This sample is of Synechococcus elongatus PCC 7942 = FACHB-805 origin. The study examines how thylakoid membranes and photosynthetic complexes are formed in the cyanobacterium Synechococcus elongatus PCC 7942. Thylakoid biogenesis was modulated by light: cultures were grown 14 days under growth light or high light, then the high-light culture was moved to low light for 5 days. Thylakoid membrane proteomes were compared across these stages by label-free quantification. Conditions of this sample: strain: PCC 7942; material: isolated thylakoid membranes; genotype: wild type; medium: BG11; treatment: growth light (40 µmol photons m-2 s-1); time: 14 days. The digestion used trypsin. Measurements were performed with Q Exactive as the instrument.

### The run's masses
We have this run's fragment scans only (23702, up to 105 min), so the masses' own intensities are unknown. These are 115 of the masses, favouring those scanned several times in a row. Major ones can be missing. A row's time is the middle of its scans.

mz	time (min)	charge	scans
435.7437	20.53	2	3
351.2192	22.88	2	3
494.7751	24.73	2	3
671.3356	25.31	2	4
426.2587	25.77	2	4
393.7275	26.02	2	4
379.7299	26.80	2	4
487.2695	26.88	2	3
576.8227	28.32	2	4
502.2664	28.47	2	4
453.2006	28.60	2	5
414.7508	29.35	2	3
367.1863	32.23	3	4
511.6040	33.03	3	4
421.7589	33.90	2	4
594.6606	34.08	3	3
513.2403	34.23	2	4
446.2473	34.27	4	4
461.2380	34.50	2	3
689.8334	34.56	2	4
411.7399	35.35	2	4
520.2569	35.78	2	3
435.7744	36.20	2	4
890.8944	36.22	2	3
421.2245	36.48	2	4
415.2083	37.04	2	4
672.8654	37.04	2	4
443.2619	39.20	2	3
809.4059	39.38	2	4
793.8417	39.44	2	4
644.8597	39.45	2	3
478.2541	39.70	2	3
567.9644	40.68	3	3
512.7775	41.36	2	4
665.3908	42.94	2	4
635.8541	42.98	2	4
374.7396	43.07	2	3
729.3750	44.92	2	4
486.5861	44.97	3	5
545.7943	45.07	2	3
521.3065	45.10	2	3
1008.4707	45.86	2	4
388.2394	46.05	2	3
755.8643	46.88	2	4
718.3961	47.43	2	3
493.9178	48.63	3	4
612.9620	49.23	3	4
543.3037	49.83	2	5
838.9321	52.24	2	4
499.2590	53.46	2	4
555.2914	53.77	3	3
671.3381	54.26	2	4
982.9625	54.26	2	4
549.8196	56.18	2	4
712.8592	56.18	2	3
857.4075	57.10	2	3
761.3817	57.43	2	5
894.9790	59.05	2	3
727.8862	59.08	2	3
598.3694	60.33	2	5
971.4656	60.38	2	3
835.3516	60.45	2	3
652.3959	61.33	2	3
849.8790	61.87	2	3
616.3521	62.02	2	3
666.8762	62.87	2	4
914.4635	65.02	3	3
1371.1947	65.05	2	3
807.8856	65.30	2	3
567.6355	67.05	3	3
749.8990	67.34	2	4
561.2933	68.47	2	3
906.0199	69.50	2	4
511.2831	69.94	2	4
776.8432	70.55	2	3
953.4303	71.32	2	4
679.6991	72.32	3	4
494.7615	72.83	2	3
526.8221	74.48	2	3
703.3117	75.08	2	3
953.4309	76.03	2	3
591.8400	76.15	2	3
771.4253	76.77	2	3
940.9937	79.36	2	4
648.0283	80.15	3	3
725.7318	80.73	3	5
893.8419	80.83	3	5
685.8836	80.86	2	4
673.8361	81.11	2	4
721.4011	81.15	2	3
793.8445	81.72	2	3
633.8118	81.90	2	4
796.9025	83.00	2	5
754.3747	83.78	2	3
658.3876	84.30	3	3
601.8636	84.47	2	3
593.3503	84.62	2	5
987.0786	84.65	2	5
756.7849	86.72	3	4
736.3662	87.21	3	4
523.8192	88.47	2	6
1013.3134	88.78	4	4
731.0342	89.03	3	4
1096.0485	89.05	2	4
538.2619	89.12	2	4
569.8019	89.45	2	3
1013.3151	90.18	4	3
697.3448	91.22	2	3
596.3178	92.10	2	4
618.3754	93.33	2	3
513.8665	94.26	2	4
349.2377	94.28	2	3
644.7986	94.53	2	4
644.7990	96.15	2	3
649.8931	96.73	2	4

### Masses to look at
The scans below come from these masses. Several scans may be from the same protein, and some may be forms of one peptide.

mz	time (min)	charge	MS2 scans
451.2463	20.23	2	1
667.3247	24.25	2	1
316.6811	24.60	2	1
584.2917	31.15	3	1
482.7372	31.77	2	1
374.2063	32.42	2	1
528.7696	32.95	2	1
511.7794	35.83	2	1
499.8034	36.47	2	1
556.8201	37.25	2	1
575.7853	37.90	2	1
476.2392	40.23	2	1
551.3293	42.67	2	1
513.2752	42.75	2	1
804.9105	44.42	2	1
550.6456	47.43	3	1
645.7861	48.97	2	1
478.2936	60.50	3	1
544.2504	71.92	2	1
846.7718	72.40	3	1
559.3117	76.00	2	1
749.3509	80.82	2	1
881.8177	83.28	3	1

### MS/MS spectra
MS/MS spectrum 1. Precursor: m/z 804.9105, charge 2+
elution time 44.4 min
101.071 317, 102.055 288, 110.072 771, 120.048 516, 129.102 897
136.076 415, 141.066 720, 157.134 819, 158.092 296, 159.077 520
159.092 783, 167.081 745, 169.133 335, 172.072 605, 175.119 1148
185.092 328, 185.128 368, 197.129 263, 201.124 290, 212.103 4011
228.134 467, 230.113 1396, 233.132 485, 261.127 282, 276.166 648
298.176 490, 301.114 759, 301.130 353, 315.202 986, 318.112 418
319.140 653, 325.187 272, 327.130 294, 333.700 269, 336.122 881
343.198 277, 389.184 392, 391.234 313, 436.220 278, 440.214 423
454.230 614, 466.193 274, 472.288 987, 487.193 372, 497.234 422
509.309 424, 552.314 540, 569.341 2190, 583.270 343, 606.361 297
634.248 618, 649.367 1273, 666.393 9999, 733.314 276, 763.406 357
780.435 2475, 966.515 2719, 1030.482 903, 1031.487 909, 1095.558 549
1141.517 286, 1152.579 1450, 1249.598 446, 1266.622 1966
Proposed peptides:
#1 ASAINGEWNPPPVTR, 99%
From: ANL05 (anL05, Q8KUW8)
Identified fragments: 175.119 y1 +R; 276.166 y2 +T; 472.288 y4 +PV; 569.341 y5 +P; 666.393 y6 +P; 780.435 y7 +N; 966.515 y8 +W; 1095.558 y9 +E; 1152.579 y10 +G; 1266.622 y11 +N; 159.077 b2 +AS; 230.113 b3 +A; 343.198 b4 +I; 158.092 y1-NH3; 552.314 y5-NH3; 649.367 y6-NH3; 763.406 y7-NH3; 1249.598 y11-NH3; 141.066 b2-H2O; 212.103 b3-H2O; 325.187 b4-H2O; 440.214 b5-NH3; 497.234 b6-NH3; 315.202 a4; 157.134 int AI-CO; 169.133 int PV-CO; 172.072 int NG; 185.128 int AI; 197.129 int PV; 201.124 int VT; 228.134 int IN; 298.176 int PVT; 301.114 int NGE; 301.130 int WN; 391.234 int PPPV; 487.193 int NGEW; 102.055 imm(E); 159.092 imm(W)

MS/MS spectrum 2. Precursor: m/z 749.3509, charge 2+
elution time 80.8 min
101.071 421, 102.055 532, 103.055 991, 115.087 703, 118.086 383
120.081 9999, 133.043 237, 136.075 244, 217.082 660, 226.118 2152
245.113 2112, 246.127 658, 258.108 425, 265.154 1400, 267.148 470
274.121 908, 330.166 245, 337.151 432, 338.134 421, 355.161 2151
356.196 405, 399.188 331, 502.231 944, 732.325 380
Proposed peptides: not identified

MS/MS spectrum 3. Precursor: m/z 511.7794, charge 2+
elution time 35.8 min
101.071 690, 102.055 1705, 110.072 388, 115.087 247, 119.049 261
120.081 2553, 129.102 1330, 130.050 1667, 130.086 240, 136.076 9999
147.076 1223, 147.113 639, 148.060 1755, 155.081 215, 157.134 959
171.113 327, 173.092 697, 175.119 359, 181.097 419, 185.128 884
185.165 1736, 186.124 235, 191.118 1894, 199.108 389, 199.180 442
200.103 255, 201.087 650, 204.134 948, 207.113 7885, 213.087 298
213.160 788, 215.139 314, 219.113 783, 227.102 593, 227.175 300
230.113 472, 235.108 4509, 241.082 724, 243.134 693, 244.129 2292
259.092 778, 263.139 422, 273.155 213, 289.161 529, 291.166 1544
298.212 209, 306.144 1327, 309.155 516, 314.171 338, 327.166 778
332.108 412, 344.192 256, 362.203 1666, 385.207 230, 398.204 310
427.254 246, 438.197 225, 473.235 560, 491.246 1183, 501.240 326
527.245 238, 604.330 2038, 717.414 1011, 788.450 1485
Proposed peptides:
#1 AYAIIEASGK, 99%
From: Large ribosomal subunit protein bL21 (rplU, Q9Z3H5)
Identified fragments: 147.113 y1 +K; 204.134 y2 +G; 291.166 y3 +S; 362.203 y4 +A; 491.246 y5 +E; 604.330 y6 +I; 717.414 y7 +I; 788.450 y8 +A; 235.108 b2 +AY; 306.144 b3 +A; 129.102 y1-H2O; 130.086 y1-NH3; 186.124 y2-H2O; 273.155 y3-H2O; 344.192 y4-H2O; 473.235 y5-H2O; 207.113 a2; 157.134 int AI-CO; 173.092 int EA-CO; 185.128 int AI; 199.180 int II-CO; 201.087 int EA; 215.139 int IE-CO; 227.175 int II; 243.134 int IE; 298.212 int AII; 314.171 int IEA; 427.254 int AIIE; 102.055 imm(E); 136.076 imm(Y)

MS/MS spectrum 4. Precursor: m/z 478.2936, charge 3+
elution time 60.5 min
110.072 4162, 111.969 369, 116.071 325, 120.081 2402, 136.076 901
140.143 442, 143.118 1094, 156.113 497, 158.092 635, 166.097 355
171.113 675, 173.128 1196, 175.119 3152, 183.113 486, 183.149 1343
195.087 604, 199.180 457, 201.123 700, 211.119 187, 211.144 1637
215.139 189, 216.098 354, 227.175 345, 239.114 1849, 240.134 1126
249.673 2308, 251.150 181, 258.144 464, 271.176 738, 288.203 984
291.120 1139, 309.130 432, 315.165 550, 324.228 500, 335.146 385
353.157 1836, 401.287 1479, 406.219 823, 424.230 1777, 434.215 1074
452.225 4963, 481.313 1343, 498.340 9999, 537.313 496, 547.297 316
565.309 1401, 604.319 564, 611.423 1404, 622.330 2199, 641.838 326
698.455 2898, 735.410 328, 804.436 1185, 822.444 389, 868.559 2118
Proposed peptides:
#1 HTNVIGLSLPLLR, 99%
From: Nucleoside triphosphate pyrophosphatase (Synpcc7942_0209, Q31RS8)
Identified fragments: 175.119 y1 +R; 288.203 y2 +L; 401.287 y3 +L; 498.340 y4 +P; 249.673 y4^2; 611.423 y5 +L; 698.455 y6 +S; 868.559 y8 +GL; 239.114 b2 +HT; 353.157 b3 +N; 452.225 b4 +V; 565.309 b5 +I; 622.330 b6 +G; 735.410 b7 +L; 822.444 b8 +S; 158.092 y1-NH3; 271.176 y2-NH3; 481.313 y4-NH3; 335.146 b3-H2O; 434.215 b4-H2O; 547.297 b5-H2O; 604.319 b6-H2O; 804.436 b8-H2O; 211.119 a2; 424.230 a4; 537.313 a5; 143.118 int IG-CO; 171.113 int IG; 173.128 int LS-CO; 183.113 int LS-H2O; 183.149 int LP-CO; 199.180 int LL-CO; 201.123 int LS; 211.144 int LP; 216.098 int TN; 227.175 int LL; 240.134 int GLS-H2O; 258.144 int GLS; 315.165 int TNV; 324.228 int LPL; 110.072 imm(H)

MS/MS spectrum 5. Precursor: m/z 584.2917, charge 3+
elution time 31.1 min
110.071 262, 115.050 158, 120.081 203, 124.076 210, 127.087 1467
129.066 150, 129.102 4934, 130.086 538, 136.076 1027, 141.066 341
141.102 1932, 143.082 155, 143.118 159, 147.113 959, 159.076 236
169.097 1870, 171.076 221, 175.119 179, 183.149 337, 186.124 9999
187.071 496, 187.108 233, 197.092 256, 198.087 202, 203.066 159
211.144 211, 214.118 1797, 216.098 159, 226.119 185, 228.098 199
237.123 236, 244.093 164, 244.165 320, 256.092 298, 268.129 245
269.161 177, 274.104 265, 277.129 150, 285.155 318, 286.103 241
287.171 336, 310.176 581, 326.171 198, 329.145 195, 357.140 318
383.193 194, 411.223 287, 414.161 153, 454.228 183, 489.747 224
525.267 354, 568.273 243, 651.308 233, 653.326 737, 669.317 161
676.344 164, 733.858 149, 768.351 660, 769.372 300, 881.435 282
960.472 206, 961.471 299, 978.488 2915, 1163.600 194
Proposed peptides:
#1 NVADSTGKPLDGANTYK, 99%
From: ANL05 (anL05, Q8KUW8)
Identified fragments: 147.113 y1 +K; 310.176 y2 +Y; 411.223 y3 +T; 525.267 y4 +N; 653.326 y6 +GA; 768.351 y7 +D; 881.435 y8 +L; 978.488 y9 +P; 489.747 y9^2; 1163.600 y11 +GK; 676.344 y13^2 +ST; 733.858 y14^2 +D; 769.372 y15^2 +A; 214.118 b2 +NV; 285.155 b3 +A; 129.102 y1-H2O; 130.086 y1-NH3; 960.472 y9-H2O; 197.092 b2-NH3; 268.129 b3-NH3; 186.124 a2; 129.066 int GA; 141.066 int TG-H2O; 159.076 int TG; 183.149 int PL-CO; 187.071 int AD; 198.087 int NT-H2O; 203.066 int DS; 211.144 int PL; 216.098 int NT; 244.093 int DGA; 256.092 int ADS-H2O; 269.161 int TGK-H2O; 274.104 int ADS; 287.171 int TGK; 326.171 int PLD; 383.193 int PLDG; 454.228 int PLDGA; 568.273 int PLDGAN; 136.076 imm(Y)

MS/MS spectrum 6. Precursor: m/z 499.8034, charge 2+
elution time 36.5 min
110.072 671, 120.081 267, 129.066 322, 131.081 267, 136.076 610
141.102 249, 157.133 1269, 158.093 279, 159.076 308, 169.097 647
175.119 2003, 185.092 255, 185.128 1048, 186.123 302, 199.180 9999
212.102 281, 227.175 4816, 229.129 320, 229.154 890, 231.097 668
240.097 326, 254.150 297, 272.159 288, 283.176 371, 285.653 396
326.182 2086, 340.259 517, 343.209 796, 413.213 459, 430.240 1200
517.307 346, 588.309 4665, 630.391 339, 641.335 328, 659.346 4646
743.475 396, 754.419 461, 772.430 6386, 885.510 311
Proposed peptides:
#1 LILASASPAR, 99%
From: Nucleoside triphosphate pyrophosphatase (Synpcc7942_0209, Q31RS8)
Identified fragments: 175.119 y1 +R; 343.209 y3 +PA; 430.240 y4 +S; 588.309 y6 +SA; 659.346 y7 +A; 772.430 y8 +L; 885.510 y9 +I; 227.175 b2 +LI; 340.259 b3 +L; 158.093 y1-NH3; 229.129 y2-NH3; 326.182 y3-NH3; 413.213 y4-NH3; 285.653 y6-H2O^2; 641.335 y7-H2O; 754.419 y8-H2O; 199.180 a2; 131.081 int AS-CO; 141.102 int PA-CO; 157.133 int LA-CO; 159.076 int AS; 169.097 int PA; 185.092 int SP; 185.128 int LA; 254.150 int LAS-H2O; 272.159 int LAS

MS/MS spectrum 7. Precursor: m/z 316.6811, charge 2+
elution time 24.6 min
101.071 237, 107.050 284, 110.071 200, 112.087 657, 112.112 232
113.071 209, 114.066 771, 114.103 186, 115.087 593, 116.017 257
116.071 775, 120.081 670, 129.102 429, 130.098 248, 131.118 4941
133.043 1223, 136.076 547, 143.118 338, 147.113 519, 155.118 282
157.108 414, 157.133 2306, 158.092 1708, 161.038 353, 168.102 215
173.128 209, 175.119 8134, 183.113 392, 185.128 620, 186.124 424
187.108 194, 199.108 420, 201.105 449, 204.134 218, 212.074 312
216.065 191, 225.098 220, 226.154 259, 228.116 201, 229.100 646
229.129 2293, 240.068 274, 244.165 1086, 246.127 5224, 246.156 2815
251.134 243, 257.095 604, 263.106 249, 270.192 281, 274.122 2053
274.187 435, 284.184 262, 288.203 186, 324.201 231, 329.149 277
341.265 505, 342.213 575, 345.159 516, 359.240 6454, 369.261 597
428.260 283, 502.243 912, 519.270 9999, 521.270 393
Proposed peptides: unassigned

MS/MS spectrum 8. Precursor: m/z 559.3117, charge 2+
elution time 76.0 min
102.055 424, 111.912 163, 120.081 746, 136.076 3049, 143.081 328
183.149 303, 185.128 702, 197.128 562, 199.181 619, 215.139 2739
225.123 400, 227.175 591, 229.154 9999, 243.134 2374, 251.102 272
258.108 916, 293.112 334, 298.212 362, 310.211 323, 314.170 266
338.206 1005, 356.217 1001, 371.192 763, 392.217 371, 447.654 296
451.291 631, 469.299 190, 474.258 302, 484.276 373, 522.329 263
Proposed peptides:
#1 ELLLAADYPL, 99%
From: Nucleoside triphosphate pyrophosphatase (Synpcc7942_0209, Q31RS8)
Identified fragments: 229.154 y2 +PL; 392.217 y3 +Y; 243.134 b2 +EL; 356.217 b3 +L; 469.299 b4 +L; 225.123 b2-H2O; 338.206 b3-H2O; 451.291 b4-H2O; 522.329 b5-H2O; 102.055 a1; 215.139 a2; 143.081 int AA; 185.128 int LA; 199.181 int LL-CO; 227.175 int LL; 258.108 int AAD; 298.212 int LLA; 371.192 int LAAD; 136.076 imm(Y)

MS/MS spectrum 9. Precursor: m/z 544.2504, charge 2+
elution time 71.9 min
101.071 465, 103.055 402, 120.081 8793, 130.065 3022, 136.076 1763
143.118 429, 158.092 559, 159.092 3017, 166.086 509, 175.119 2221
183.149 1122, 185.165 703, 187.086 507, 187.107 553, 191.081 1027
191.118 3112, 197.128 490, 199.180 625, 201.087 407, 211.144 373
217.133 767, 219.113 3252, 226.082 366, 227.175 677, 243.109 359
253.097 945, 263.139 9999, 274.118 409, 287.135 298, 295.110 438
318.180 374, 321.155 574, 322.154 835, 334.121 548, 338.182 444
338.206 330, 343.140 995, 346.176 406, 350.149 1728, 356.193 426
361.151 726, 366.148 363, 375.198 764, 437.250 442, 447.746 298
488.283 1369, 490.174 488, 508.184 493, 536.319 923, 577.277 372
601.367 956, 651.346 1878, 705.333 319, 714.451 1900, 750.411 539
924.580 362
Proposed peptides:
#1 FAVSSWM(ox)PF, 95%
From: ANL05 (anL05, Q8KUW8)
Identified fragments: 166.086 y1 +F; 263.139 y2 +P; 219.113 b2 +FA; 318.180 b3 +V; 346.176 y3-CH4SO; 191.118 a2; 187.107 int VS; 274.118 int SW; 334.121 int WM(ox); 343.140 int SSW-H2O; 361.151 int SSW; 508.184 int SSWM(ox); 120.081 imm(F); 159.092 imm(W)

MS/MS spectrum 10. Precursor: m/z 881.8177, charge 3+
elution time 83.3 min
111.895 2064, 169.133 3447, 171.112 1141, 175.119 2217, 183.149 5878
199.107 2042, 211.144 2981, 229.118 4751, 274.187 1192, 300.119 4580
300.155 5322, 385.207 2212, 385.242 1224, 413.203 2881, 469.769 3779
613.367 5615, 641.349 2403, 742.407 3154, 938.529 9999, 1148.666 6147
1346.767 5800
Proposed peptides: unidentified

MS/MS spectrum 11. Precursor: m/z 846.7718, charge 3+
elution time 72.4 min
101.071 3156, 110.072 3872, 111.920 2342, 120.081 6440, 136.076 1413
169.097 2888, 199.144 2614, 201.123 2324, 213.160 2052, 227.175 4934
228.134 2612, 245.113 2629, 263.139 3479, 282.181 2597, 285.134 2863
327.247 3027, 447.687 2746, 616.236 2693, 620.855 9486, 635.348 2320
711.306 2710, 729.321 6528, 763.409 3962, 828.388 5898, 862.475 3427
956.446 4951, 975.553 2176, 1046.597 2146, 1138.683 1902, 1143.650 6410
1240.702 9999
Proposed peptides:
#1 HFDESLVQLNDPPALVQELAFR, 99%
From: Nucleoside triphosphate pyrophosphatase (Synpcc7942_0209, Q31RS8)
Identified fragments: 635.348 y5; 763.409 y6 +Q; 862.475 y7 +V; 975.553 y8 +L; 1046.597 y9 +A; 1143.650 y10 +P; 1240.702 y11 +P; 620.855 y11^2; 285.134 b2 +HF; 616.236 b5 +DES; 729.321 b6 +L; 828.388 b7 +V; 956.446 b8 +Q; 711.306 b6-H2O; 169.097 int PA; 201.123 int SL; 213.160 int LV; 228.134 int VQ; 282.181 int PAL; 101.071 imm(Q); 110.072 imm(H); 120.081 imm(F)

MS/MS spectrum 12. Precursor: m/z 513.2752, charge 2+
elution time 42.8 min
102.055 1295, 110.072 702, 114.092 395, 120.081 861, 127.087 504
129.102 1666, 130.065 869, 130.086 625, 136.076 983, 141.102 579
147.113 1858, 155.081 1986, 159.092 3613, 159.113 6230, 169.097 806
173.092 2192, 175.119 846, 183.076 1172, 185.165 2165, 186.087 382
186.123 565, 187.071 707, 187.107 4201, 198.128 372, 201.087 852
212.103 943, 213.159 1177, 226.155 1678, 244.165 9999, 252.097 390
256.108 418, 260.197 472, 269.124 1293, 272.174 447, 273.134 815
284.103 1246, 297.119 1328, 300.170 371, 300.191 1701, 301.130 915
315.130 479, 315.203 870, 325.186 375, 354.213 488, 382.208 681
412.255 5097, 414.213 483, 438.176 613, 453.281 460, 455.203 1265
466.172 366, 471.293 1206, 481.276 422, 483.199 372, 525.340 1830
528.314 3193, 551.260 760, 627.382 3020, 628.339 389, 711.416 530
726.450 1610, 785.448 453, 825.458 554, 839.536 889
Proposed peptides:
#1 EANWLPAPK, 99%
From: ANL05 (anL05, Q8KUW8)
Identified fragments: 147.113 y1 +K; 244.165 y2 +P; 315.203 y3 +A; 412.255 y4 +P; 525.340 y5 +L; 711.416 y6 +W; 825.458 y7 +N; 201.087 b2 +EA; 315.130 b3 +N; 129.102 y1-H2O; 130.086 y1-NH3; 226.155 y2-H2O; 183.076 b2-H2O; 297.119 b3-H2O; 483.199 b4-H2O; 102.055 a1; 173.092 a2; 414.213 int NWL; 159.092 imm(W)

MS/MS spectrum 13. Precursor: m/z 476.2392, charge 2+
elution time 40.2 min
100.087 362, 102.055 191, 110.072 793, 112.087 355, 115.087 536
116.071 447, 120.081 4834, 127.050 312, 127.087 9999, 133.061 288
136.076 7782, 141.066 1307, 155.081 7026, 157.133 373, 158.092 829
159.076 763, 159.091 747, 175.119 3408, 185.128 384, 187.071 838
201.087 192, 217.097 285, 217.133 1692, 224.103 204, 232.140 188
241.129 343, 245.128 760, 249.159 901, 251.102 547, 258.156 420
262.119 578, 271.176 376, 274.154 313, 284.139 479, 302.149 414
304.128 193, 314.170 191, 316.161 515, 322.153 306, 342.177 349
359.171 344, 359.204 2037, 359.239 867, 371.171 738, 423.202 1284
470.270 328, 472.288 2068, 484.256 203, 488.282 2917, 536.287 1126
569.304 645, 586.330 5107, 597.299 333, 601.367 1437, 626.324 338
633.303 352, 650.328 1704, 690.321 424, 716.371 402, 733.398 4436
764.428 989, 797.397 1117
Proposed peptides:
#1 GPFNLTM(ox)R, 99%
From: ANL05 (anL05, Q8KUW8)
Identified fragments: 175.119 y1 +R; 322.153 y2 +M(ox); 423.202 y3 +T; 536.287 y4 +L; 650.328 y5 +N; 797.397 y6 +F; 155.081 b2 +GP; 302.149 b3 +F; 158.092 y1-NH3; 258.156 y2-CH4SO; 359.204 y3-CH4SO; 472.288 y4-CH4SO; 586.330 y5-CH4SO; 633.303 y5-NH3; 733.398 y6-CH4SO; 284.139 b3-H2O; 127.087 a2; 274.154 a3; 217.133 int PF-CO; 245.128 int PF; 262.119 int FN; 359.171 int PFN; 112.087 imm(R-NH3); 120.081 imm(F)

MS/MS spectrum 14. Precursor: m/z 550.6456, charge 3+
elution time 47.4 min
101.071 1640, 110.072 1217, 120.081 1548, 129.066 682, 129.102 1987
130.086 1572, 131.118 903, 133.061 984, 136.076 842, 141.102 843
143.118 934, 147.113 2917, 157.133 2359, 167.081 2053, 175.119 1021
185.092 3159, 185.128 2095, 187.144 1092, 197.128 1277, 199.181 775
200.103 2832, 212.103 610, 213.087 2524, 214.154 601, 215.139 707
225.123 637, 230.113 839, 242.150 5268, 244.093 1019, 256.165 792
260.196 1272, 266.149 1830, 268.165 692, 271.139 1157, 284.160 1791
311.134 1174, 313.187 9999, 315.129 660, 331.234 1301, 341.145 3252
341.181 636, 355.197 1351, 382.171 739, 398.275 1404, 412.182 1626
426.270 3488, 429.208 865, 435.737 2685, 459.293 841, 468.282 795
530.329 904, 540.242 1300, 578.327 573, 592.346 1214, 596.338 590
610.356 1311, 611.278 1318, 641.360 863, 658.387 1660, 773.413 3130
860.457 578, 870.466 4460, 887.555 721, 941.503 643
Proposed peptides: no reliable match

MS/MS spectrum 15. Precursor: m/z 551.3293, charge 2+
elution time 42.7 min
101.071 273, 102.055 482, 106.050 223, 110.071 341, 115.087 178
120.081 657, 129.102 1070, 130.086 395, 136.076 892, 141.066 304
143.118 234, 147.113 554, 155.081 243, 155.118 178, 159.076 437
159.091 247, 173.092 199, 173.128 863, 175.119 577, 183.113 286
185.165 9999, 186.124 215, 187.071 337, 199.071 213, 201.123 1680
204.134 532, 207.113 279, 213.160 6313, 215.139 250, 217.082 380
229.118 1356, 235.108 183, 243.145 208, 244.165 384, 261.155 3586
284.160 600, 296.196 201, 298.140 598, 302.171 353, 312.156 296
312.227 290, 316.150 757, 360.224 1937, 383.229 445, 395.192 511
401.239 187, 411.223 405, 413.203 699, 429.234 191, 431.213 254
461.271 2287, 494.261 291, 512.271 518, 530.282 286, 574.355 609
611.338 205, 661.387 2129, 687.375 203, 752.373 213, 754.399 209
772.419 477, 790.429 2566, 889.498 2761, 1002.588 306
Proposed peptides:
#1 VLVESITVGGK, 99%
From: Large ribosomal subunit protein bL21 (rplU, Q9Z3H5)
Identified fragments: 147.113 y1 +K; 204.134 y2 +G; 261.155 y3 +G; 360.224 y4 +V; 461.271 y5 +T; 574.355 y6 +I; 661.387 y7 +S; 790.429 y8 +E; 889.498 y9 +V; 1002.588 y10 +L; 213.160 b2 +VL; 312.227 b3 +V; 129.102 y1-H2O; 130.086 y1-NH3; 186.124 y2-H2O; 243.145 y3-H2O; 772.419 y8-H2O; 185.165 a2; 173.128 int SI-CO; 183.113 int SI-H2O; 199.071 int ES-H2O; 201.123 int SI; 215.139 int IT; 217.082 int ES; 229.118 int VE; 284.160 int SIT-H2O; 298.140 int VES-H2O; 302.171 int SIT; 316.150 int VES; 401.239 int SITV; 429.234 int LVES; 431.213 int ESIT; 102.055 imm(E)

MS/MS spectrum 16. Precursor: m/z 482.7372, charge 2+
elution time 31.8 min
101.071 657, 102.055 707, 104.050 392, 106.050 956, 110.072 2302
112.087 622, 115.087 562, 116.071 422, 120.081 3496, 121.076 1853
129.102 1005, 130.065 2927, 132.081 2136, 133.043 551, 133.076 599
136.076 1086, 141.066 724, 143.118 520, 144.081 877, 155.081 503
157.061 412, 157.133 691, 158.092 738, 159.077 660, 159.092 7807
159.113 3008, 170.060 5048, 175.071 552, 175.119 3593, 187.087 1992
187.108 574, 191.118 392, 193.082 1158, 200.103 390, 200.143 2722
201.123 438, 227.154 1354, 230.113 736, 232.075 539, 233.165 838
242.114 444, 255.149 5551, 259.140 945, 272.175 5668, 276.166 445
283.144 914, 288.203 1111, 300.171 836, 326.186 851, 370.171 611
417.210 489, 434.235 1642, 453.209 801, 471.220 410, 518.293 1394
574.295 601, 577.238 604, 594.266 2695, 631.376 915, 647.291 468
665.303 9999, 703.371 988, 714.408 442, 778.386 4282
Proposed peptides:
#1 WLAC(cam)GTTR, 99%
From: Nucleoside triphosphate pyrophosphatase (Synpcc7942_0209, Q31RS8)
Identified fragments: 175.119 y1 +R; 276.166 y2 +T; 434.235 y4 +GT; 594.266 y5 +C(cam); 665.303 y6 +A; 778.386 y7 +L; 300.171 b2 +WL; 158.092 y1-NH3; 259.140 y2-NH3; 417.210 y4-NH3; 577.238 y5-NH3; 647.291 y6-H2O; 272.175 a2; 141.066 int GT-H2O; 159.077 int GT; 232.075 int AC(cam); 112.087 imm(R-NH3); 133.043 imm(C(cam)); 159.092 imm(W)

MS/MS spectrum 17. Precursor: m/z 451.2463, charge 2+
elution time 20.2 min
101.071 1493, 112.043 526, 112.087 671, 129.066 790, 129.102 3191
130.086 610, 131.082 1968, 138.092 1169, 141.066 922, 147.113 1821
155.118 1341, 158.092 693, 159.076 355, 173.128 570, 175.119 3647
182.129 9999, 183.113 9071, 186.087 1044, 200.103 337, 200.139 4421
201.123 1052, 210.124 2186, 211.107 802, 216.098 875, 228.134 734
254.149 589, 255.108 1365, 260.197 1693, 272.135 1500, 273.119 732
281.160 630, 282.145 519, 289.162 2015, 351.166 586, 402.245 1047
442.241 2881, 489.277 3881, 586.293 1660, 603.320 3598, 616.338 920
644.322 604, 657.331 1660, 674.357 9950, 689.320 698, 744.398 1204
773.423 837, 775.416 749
Proposed peptides:
#1 QVANSLNR, 99%
From: ANL05 (anL05, Q8KUW8)
Identified fragments: 175.119 y1 +R; 289.162 y2 +N; 402.245 y3 +L; 489.277 y4 +S; 603.320 y5 +N; 674.357 y6 +A; 773.423 y7 +V; 228.134 b2 +QV; 158.092 y1-NH3; 272.135 y2-NH3; 586.293 y5-NH3; 657.331 y6-NH3; 210.124 b2-H2O; 211.107 b2-NH3; 281.160 b3-H2O; 282.145 b3-NH3; 101.071 a1; 200.139 a2; 442.241 precursor-H2O^2; 173.128 int SL-CO; 183.113 int SL-H2O; 186.087 int AN; 201.123 int SL; 255.108 int ANS-H2O; 273.119 int ANS; 112.087 imm(R-NH3)

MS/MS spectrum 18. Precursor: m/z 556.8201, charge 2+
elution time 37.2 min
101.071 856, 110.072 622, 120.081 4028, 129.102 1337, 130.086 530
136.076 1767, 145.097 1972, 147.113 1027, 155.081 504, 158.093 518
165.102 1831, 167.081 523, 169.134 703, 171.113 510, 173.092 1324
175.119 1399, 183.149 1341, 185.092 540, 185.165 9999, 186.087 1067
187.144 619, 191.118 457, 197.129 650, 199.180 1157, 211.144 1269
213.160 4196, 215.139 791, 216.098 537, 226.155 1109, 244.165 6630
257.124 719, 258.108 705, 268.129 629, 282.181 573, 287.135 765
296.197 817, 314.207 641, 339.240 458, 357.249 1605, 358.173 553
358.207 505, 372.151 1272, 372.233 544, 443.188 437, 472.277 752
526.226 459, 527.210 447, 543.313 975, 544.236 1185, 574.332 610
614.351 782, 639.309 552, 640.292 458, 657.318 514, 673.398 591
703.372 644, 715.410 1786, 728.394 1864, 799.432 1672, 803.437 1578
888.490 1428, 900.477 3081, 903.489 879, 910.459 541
Proposed peptides:
#1 VLTANAADLPK, 99%
From: Large ribosomal subunit protein bL21 (rplU, Q9Z3H5)
Identified fragments: 147.113 y1 +K; 244.165 y2 +P; 357.249 y3 +L; 472.277 y4 +D; 543.313 y5 +A; 614.351 y6 +A; 728.394 y7 +N; 799.432 y8 +A; 900.477 y9 +T; 213.160 b2 +VL; 314.207 b3 +T; 129.102 y1-H2O; 130.086 y1-NH3; 226.155 y2-H2O; 339.240 y3-H2O; 296.197 b3-H2O; 185.165 a2; 145.097 int TA-CO; 155.081 int TA-H2O; 158.093 int AN-CO; 173.092 int TA; 183.149 int LP-CO; 186.087 int AN; 187.144 int LT-CO; 197.129 int LT-H2O; 211.144 int LP; 215.139 int LT; 257.124 int ANA; 258.108 int AAD; 287.135 int TAN; 358.173 int TANA; 372.151 int NAAD

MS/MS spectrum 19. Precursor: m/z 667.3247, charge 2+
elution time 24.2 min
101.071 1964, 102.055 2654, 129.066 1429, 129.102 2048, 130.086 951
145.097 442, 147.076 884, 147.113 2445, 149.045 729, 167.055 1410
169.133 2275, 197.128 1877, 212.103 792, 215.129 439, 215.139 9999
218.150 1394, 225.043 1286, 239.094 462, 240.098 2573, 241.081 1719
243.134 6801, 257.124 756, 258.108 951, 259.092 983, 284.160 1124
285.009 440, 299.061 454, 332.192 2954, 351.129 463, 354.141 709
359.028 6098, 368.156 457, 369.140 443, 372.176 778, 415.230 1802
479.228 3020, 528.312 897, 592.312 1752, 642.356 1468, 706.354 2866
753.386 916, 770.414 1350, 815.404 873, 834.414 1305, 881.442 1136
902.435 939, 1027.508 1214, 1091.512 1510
Proposed peptides:
#1 LEEQQNLM(ox)NAK, 99%
From: Diguanylate cyclase (GGDEF domain) (Synpcc7942_1298, Q31NP1)
Identified fragments: 147.113 y1 +K; 218.150 y2 +A; 332.192 y3 +N; 479.228 y4 +M(ox); 592.312 y5 +L; 706.354 y6 +N; 834.414 y7 +Q; 1091.512 y9 +EQ; 243.134 b2 +LE; 372.176 b3 +E; 129.102 y1-H2O; 130.086 y1-NH3; 415.230 y4-CH4SO; 528.312 y5-CH4SO; 642.356 y6-CH4SO; 770.414 y7-CH4SO; 215.139 a2; 240.098 int EQ-H2O; 241.081 int EE-H2O; 257.124 int QQ; 258.108 int EQ; 259.092 int EE; 101.071 imm(Q); 102.055 imm(E)

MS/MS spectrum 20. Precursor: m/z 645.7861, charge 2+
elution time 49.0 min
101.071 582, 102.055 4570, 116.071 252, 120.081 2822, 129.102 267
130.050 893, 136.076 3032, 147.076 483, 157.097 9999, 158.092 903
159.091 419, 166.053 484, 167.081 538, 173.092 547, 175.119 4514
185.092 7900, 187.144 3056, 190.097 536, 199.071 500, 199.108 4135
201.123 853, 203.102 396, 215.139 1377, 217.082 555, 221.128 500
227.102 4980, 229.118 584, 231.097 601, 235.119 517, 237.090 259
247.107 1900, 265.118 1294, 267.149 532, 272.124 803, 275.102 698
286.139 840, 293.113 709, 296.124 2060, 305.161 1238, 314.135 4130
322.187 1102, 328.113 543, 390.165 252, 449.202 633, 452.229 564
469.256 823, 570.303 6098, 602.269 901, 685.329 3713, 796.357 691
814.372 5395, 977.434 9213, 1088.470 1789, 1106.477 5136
Proposed peptides: unknown

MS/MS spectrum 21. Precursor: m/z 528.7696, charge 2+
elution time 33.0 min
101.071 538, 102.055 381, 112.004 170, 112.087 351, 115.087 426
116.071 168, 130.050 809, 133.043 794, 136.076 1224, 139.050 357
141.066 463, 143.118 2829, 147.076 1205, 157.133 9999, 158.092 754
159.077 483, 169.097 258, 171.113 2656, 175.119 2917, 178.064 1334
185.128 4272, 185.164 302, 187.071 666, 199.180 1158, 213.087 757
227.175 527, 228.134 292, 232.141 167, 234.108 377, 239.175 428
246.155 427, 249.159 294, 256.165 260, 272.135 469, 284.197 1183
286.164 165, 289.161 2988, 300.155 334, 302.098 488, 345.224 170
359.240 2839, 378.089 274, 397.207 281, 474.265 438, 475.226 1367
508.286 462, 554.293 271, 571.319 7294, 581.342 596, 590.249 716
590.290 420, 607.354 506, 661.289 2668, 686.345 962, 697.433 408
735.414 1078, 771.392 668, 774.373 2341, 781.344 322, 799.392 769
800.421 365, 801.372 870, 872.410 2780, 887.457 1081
Proposed peptides:
#1 AIADDPDLAR, 99%
From: Integral membrane protein of the ABC-type Nat permease for neutral amino acids NatD (Synpcc7942_2177, Q31L62)
Identified fragments: 175.119 y1 +R; 246.155 y2 +A; 359.240 y3 +L; 474.265 y4 +D; 571.319 y5 +P; 286.164 y5^2; 686.345 y6 +D; 801.372 y7 +D; 872.410 y8 +A; 185.128 b2 +AI; 256.165 b3 +A; 158.092 y1-NH3; 554.293 y5-NH3; 157.133 a2; 159.077 int AD-CO; 187.071 int AD; 213.087 int DP; 300.155 int IAD; 302.098 int ADD; 397.207 int PDLA; 112.087 imm(R-NH3)

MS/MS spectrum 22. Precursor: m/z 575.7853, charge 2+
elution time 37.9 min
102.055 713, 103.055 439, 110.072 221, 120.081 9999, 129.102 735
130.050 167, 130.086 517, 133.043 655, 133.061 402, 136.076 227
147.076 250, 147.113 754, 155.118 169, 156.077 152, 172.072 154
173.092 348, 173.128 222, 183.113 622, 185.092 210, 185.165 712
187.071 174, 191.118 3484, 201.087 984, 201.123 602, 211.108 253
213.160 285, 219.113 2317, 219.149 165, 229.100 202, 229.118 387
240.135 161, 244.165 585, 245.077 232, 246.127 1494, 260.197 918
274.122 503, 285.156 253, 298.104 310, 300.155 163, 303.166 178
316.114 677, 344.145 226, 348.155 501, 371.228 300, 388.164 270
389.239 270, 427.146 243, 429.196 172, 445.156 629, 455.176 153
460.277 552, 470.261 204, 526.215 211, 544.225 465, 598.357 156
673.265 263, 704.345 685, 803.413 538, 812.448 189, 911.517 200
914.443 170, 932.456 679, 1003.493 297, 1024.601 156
Proposed peptides:
#1 FAEVEDAEIK, 99%
From: Nucleoside triphosphate pyrophosphatase (Synpcc7942_0209, Q31RS8)
Identified fragments: 147.113 y1 +K; 260.197 y2 +I; 389.239 y3 +E; 460.277 y4 +A; 704.345 y6 +ED; 803.413 y7 +V; 932.456 y8 +E; 1003.493 y9 +A; 219.113 b2 +FA; 348.155 b3 +E; 129.102 y1-H2O; 130.086 y1-NH3; 371.228 y3-H2O; 914.443 y8-H2O; 191.118 a2; 173.092 int AE-CO; 187.071 int DA; 201.087 int AE; 201.123 int EV-CO; 211.108 int EV-H2O; 229.118 int EV; 245.077 int ED; 298.104 int EDA-H2O; 300.155 int AEV; 316.114 int EDA; 344.145 int VED; 429.196 int AEVE; 445.156 int EDAE; 102.055 imm(E); 120.081 imm(F)

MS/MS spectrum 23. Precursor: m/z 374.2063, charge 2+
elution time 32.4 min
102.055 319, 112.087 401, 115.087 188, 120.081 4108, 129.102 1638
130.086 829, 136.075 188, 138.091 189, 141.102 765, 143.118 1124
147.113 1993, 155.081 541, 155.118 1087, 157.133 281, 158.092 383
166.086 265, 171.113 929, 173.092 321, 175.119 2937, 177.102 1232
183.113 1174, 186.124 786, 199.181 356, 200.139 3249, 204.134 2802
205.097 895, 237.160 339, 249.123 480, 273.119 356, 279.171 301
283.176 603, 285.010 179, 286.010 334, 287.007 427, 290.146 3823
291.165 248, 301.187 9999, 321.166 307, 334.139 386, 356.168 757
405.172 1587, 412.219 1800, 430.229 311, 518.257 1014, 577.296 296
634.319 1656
Proposed peptides:
#1 LGFEPGK, 99%
From: ANL05 (anL05, Q8KUW8)
Identified fragments: 147.113 y1 +K; 204.134 y2 +G; 301.187 y3 +P; 430.229 y4 +E; 577.296 y5 +F; 634.319 y6 +G; 171.113 b2 +LG; 129.102 y1-H2O; 130.086 y1-NH3; 186.124 y2-H2O; 283.176 y3-H2O; 412.219 y4-H2O; 143.118 a2; 155.081 int PG; 177.102 int GF-CO; 205.097 int GF; 334.139 int GFE; 102.055 imm(E); 120.081 imm(F)

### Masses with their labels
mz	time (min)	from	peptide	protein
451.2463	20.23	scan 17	QVANSLNR	anL05
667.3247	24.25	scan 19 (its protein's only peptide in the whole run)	LEEQQNLM(ox)NAK	Diguanylate cyclase (GGDEF domain) (Q31NP1) (rests on one peptide)
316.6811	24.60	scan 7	unlabelled	-
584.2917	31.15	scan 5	NVADSTGKPLDGANTYK	anL05
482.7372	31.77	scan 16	WLAC(cam)GTTR	Synpcc7942_0209
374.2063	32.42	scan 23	LGFEPGK	anL05
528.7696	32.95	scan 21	AIADDPDLAR	Integral membrane protein of the ABC-type Nat permease for neutral amino acids NatD (Q31L62)
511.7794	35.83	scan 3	AYAIIEASGK	rplU
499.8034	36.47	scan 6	LILASASPAR	Synpcc7942_0209
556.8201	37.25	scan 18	VLTANAADLPK	rplU
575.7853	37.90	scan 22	FAEVEDAEIK	Synpcc7942_0209
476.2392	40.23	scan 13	GPFNLTM(ox)R	anL05
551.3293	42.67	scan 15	VLVESITVGGK	rplU
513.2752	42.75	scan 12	EANWLPAPK	anL05
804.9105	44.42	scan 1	ASAINGEWNPPPVTR	anL05
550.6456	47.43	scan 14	unlabelled	-
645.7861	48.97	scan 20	unlabelled	-
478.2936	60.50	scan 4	HTNVIGLSLPLLR	Synpcc7942_0209
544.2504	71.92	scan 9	FAVSSWM(ox)PF	anL05
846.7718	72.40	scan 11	HFDESLVQLNDPPALVQELAFR	Synpcc7942_0209
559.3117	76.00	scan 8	ELLLAADYPL	Synpcc7942_0209
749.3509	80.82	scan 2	unlabelled	-
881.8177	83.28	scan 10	unlabelled	-

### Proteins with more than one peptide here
- Scans 1, 5, 9, 12, 13, 17 and 23: 7 peptides of ANL05 (anL05, Q8KUW8). These scans cover residues 271-277, 355-371, 397-413, 435-451 and 457-471 of its 474 residues.
- Scans 3, 15 and 18: 3 peptides of Large ribosomal subunit protein bL21 (rplU, Q9Z3H5). These scans cover residues 2-11 and 97-118 of its 127 residues.
- Scans 4, 6, 8, 11, 16 and 22: 6 peptides of Nucleoside triphosphate pyrophosphatase (Synpcc7942_0209, Q31RS8). These scans cover residues 6-15, 32-53, 120-127, 130-139 and 171-193 of its 199 residues.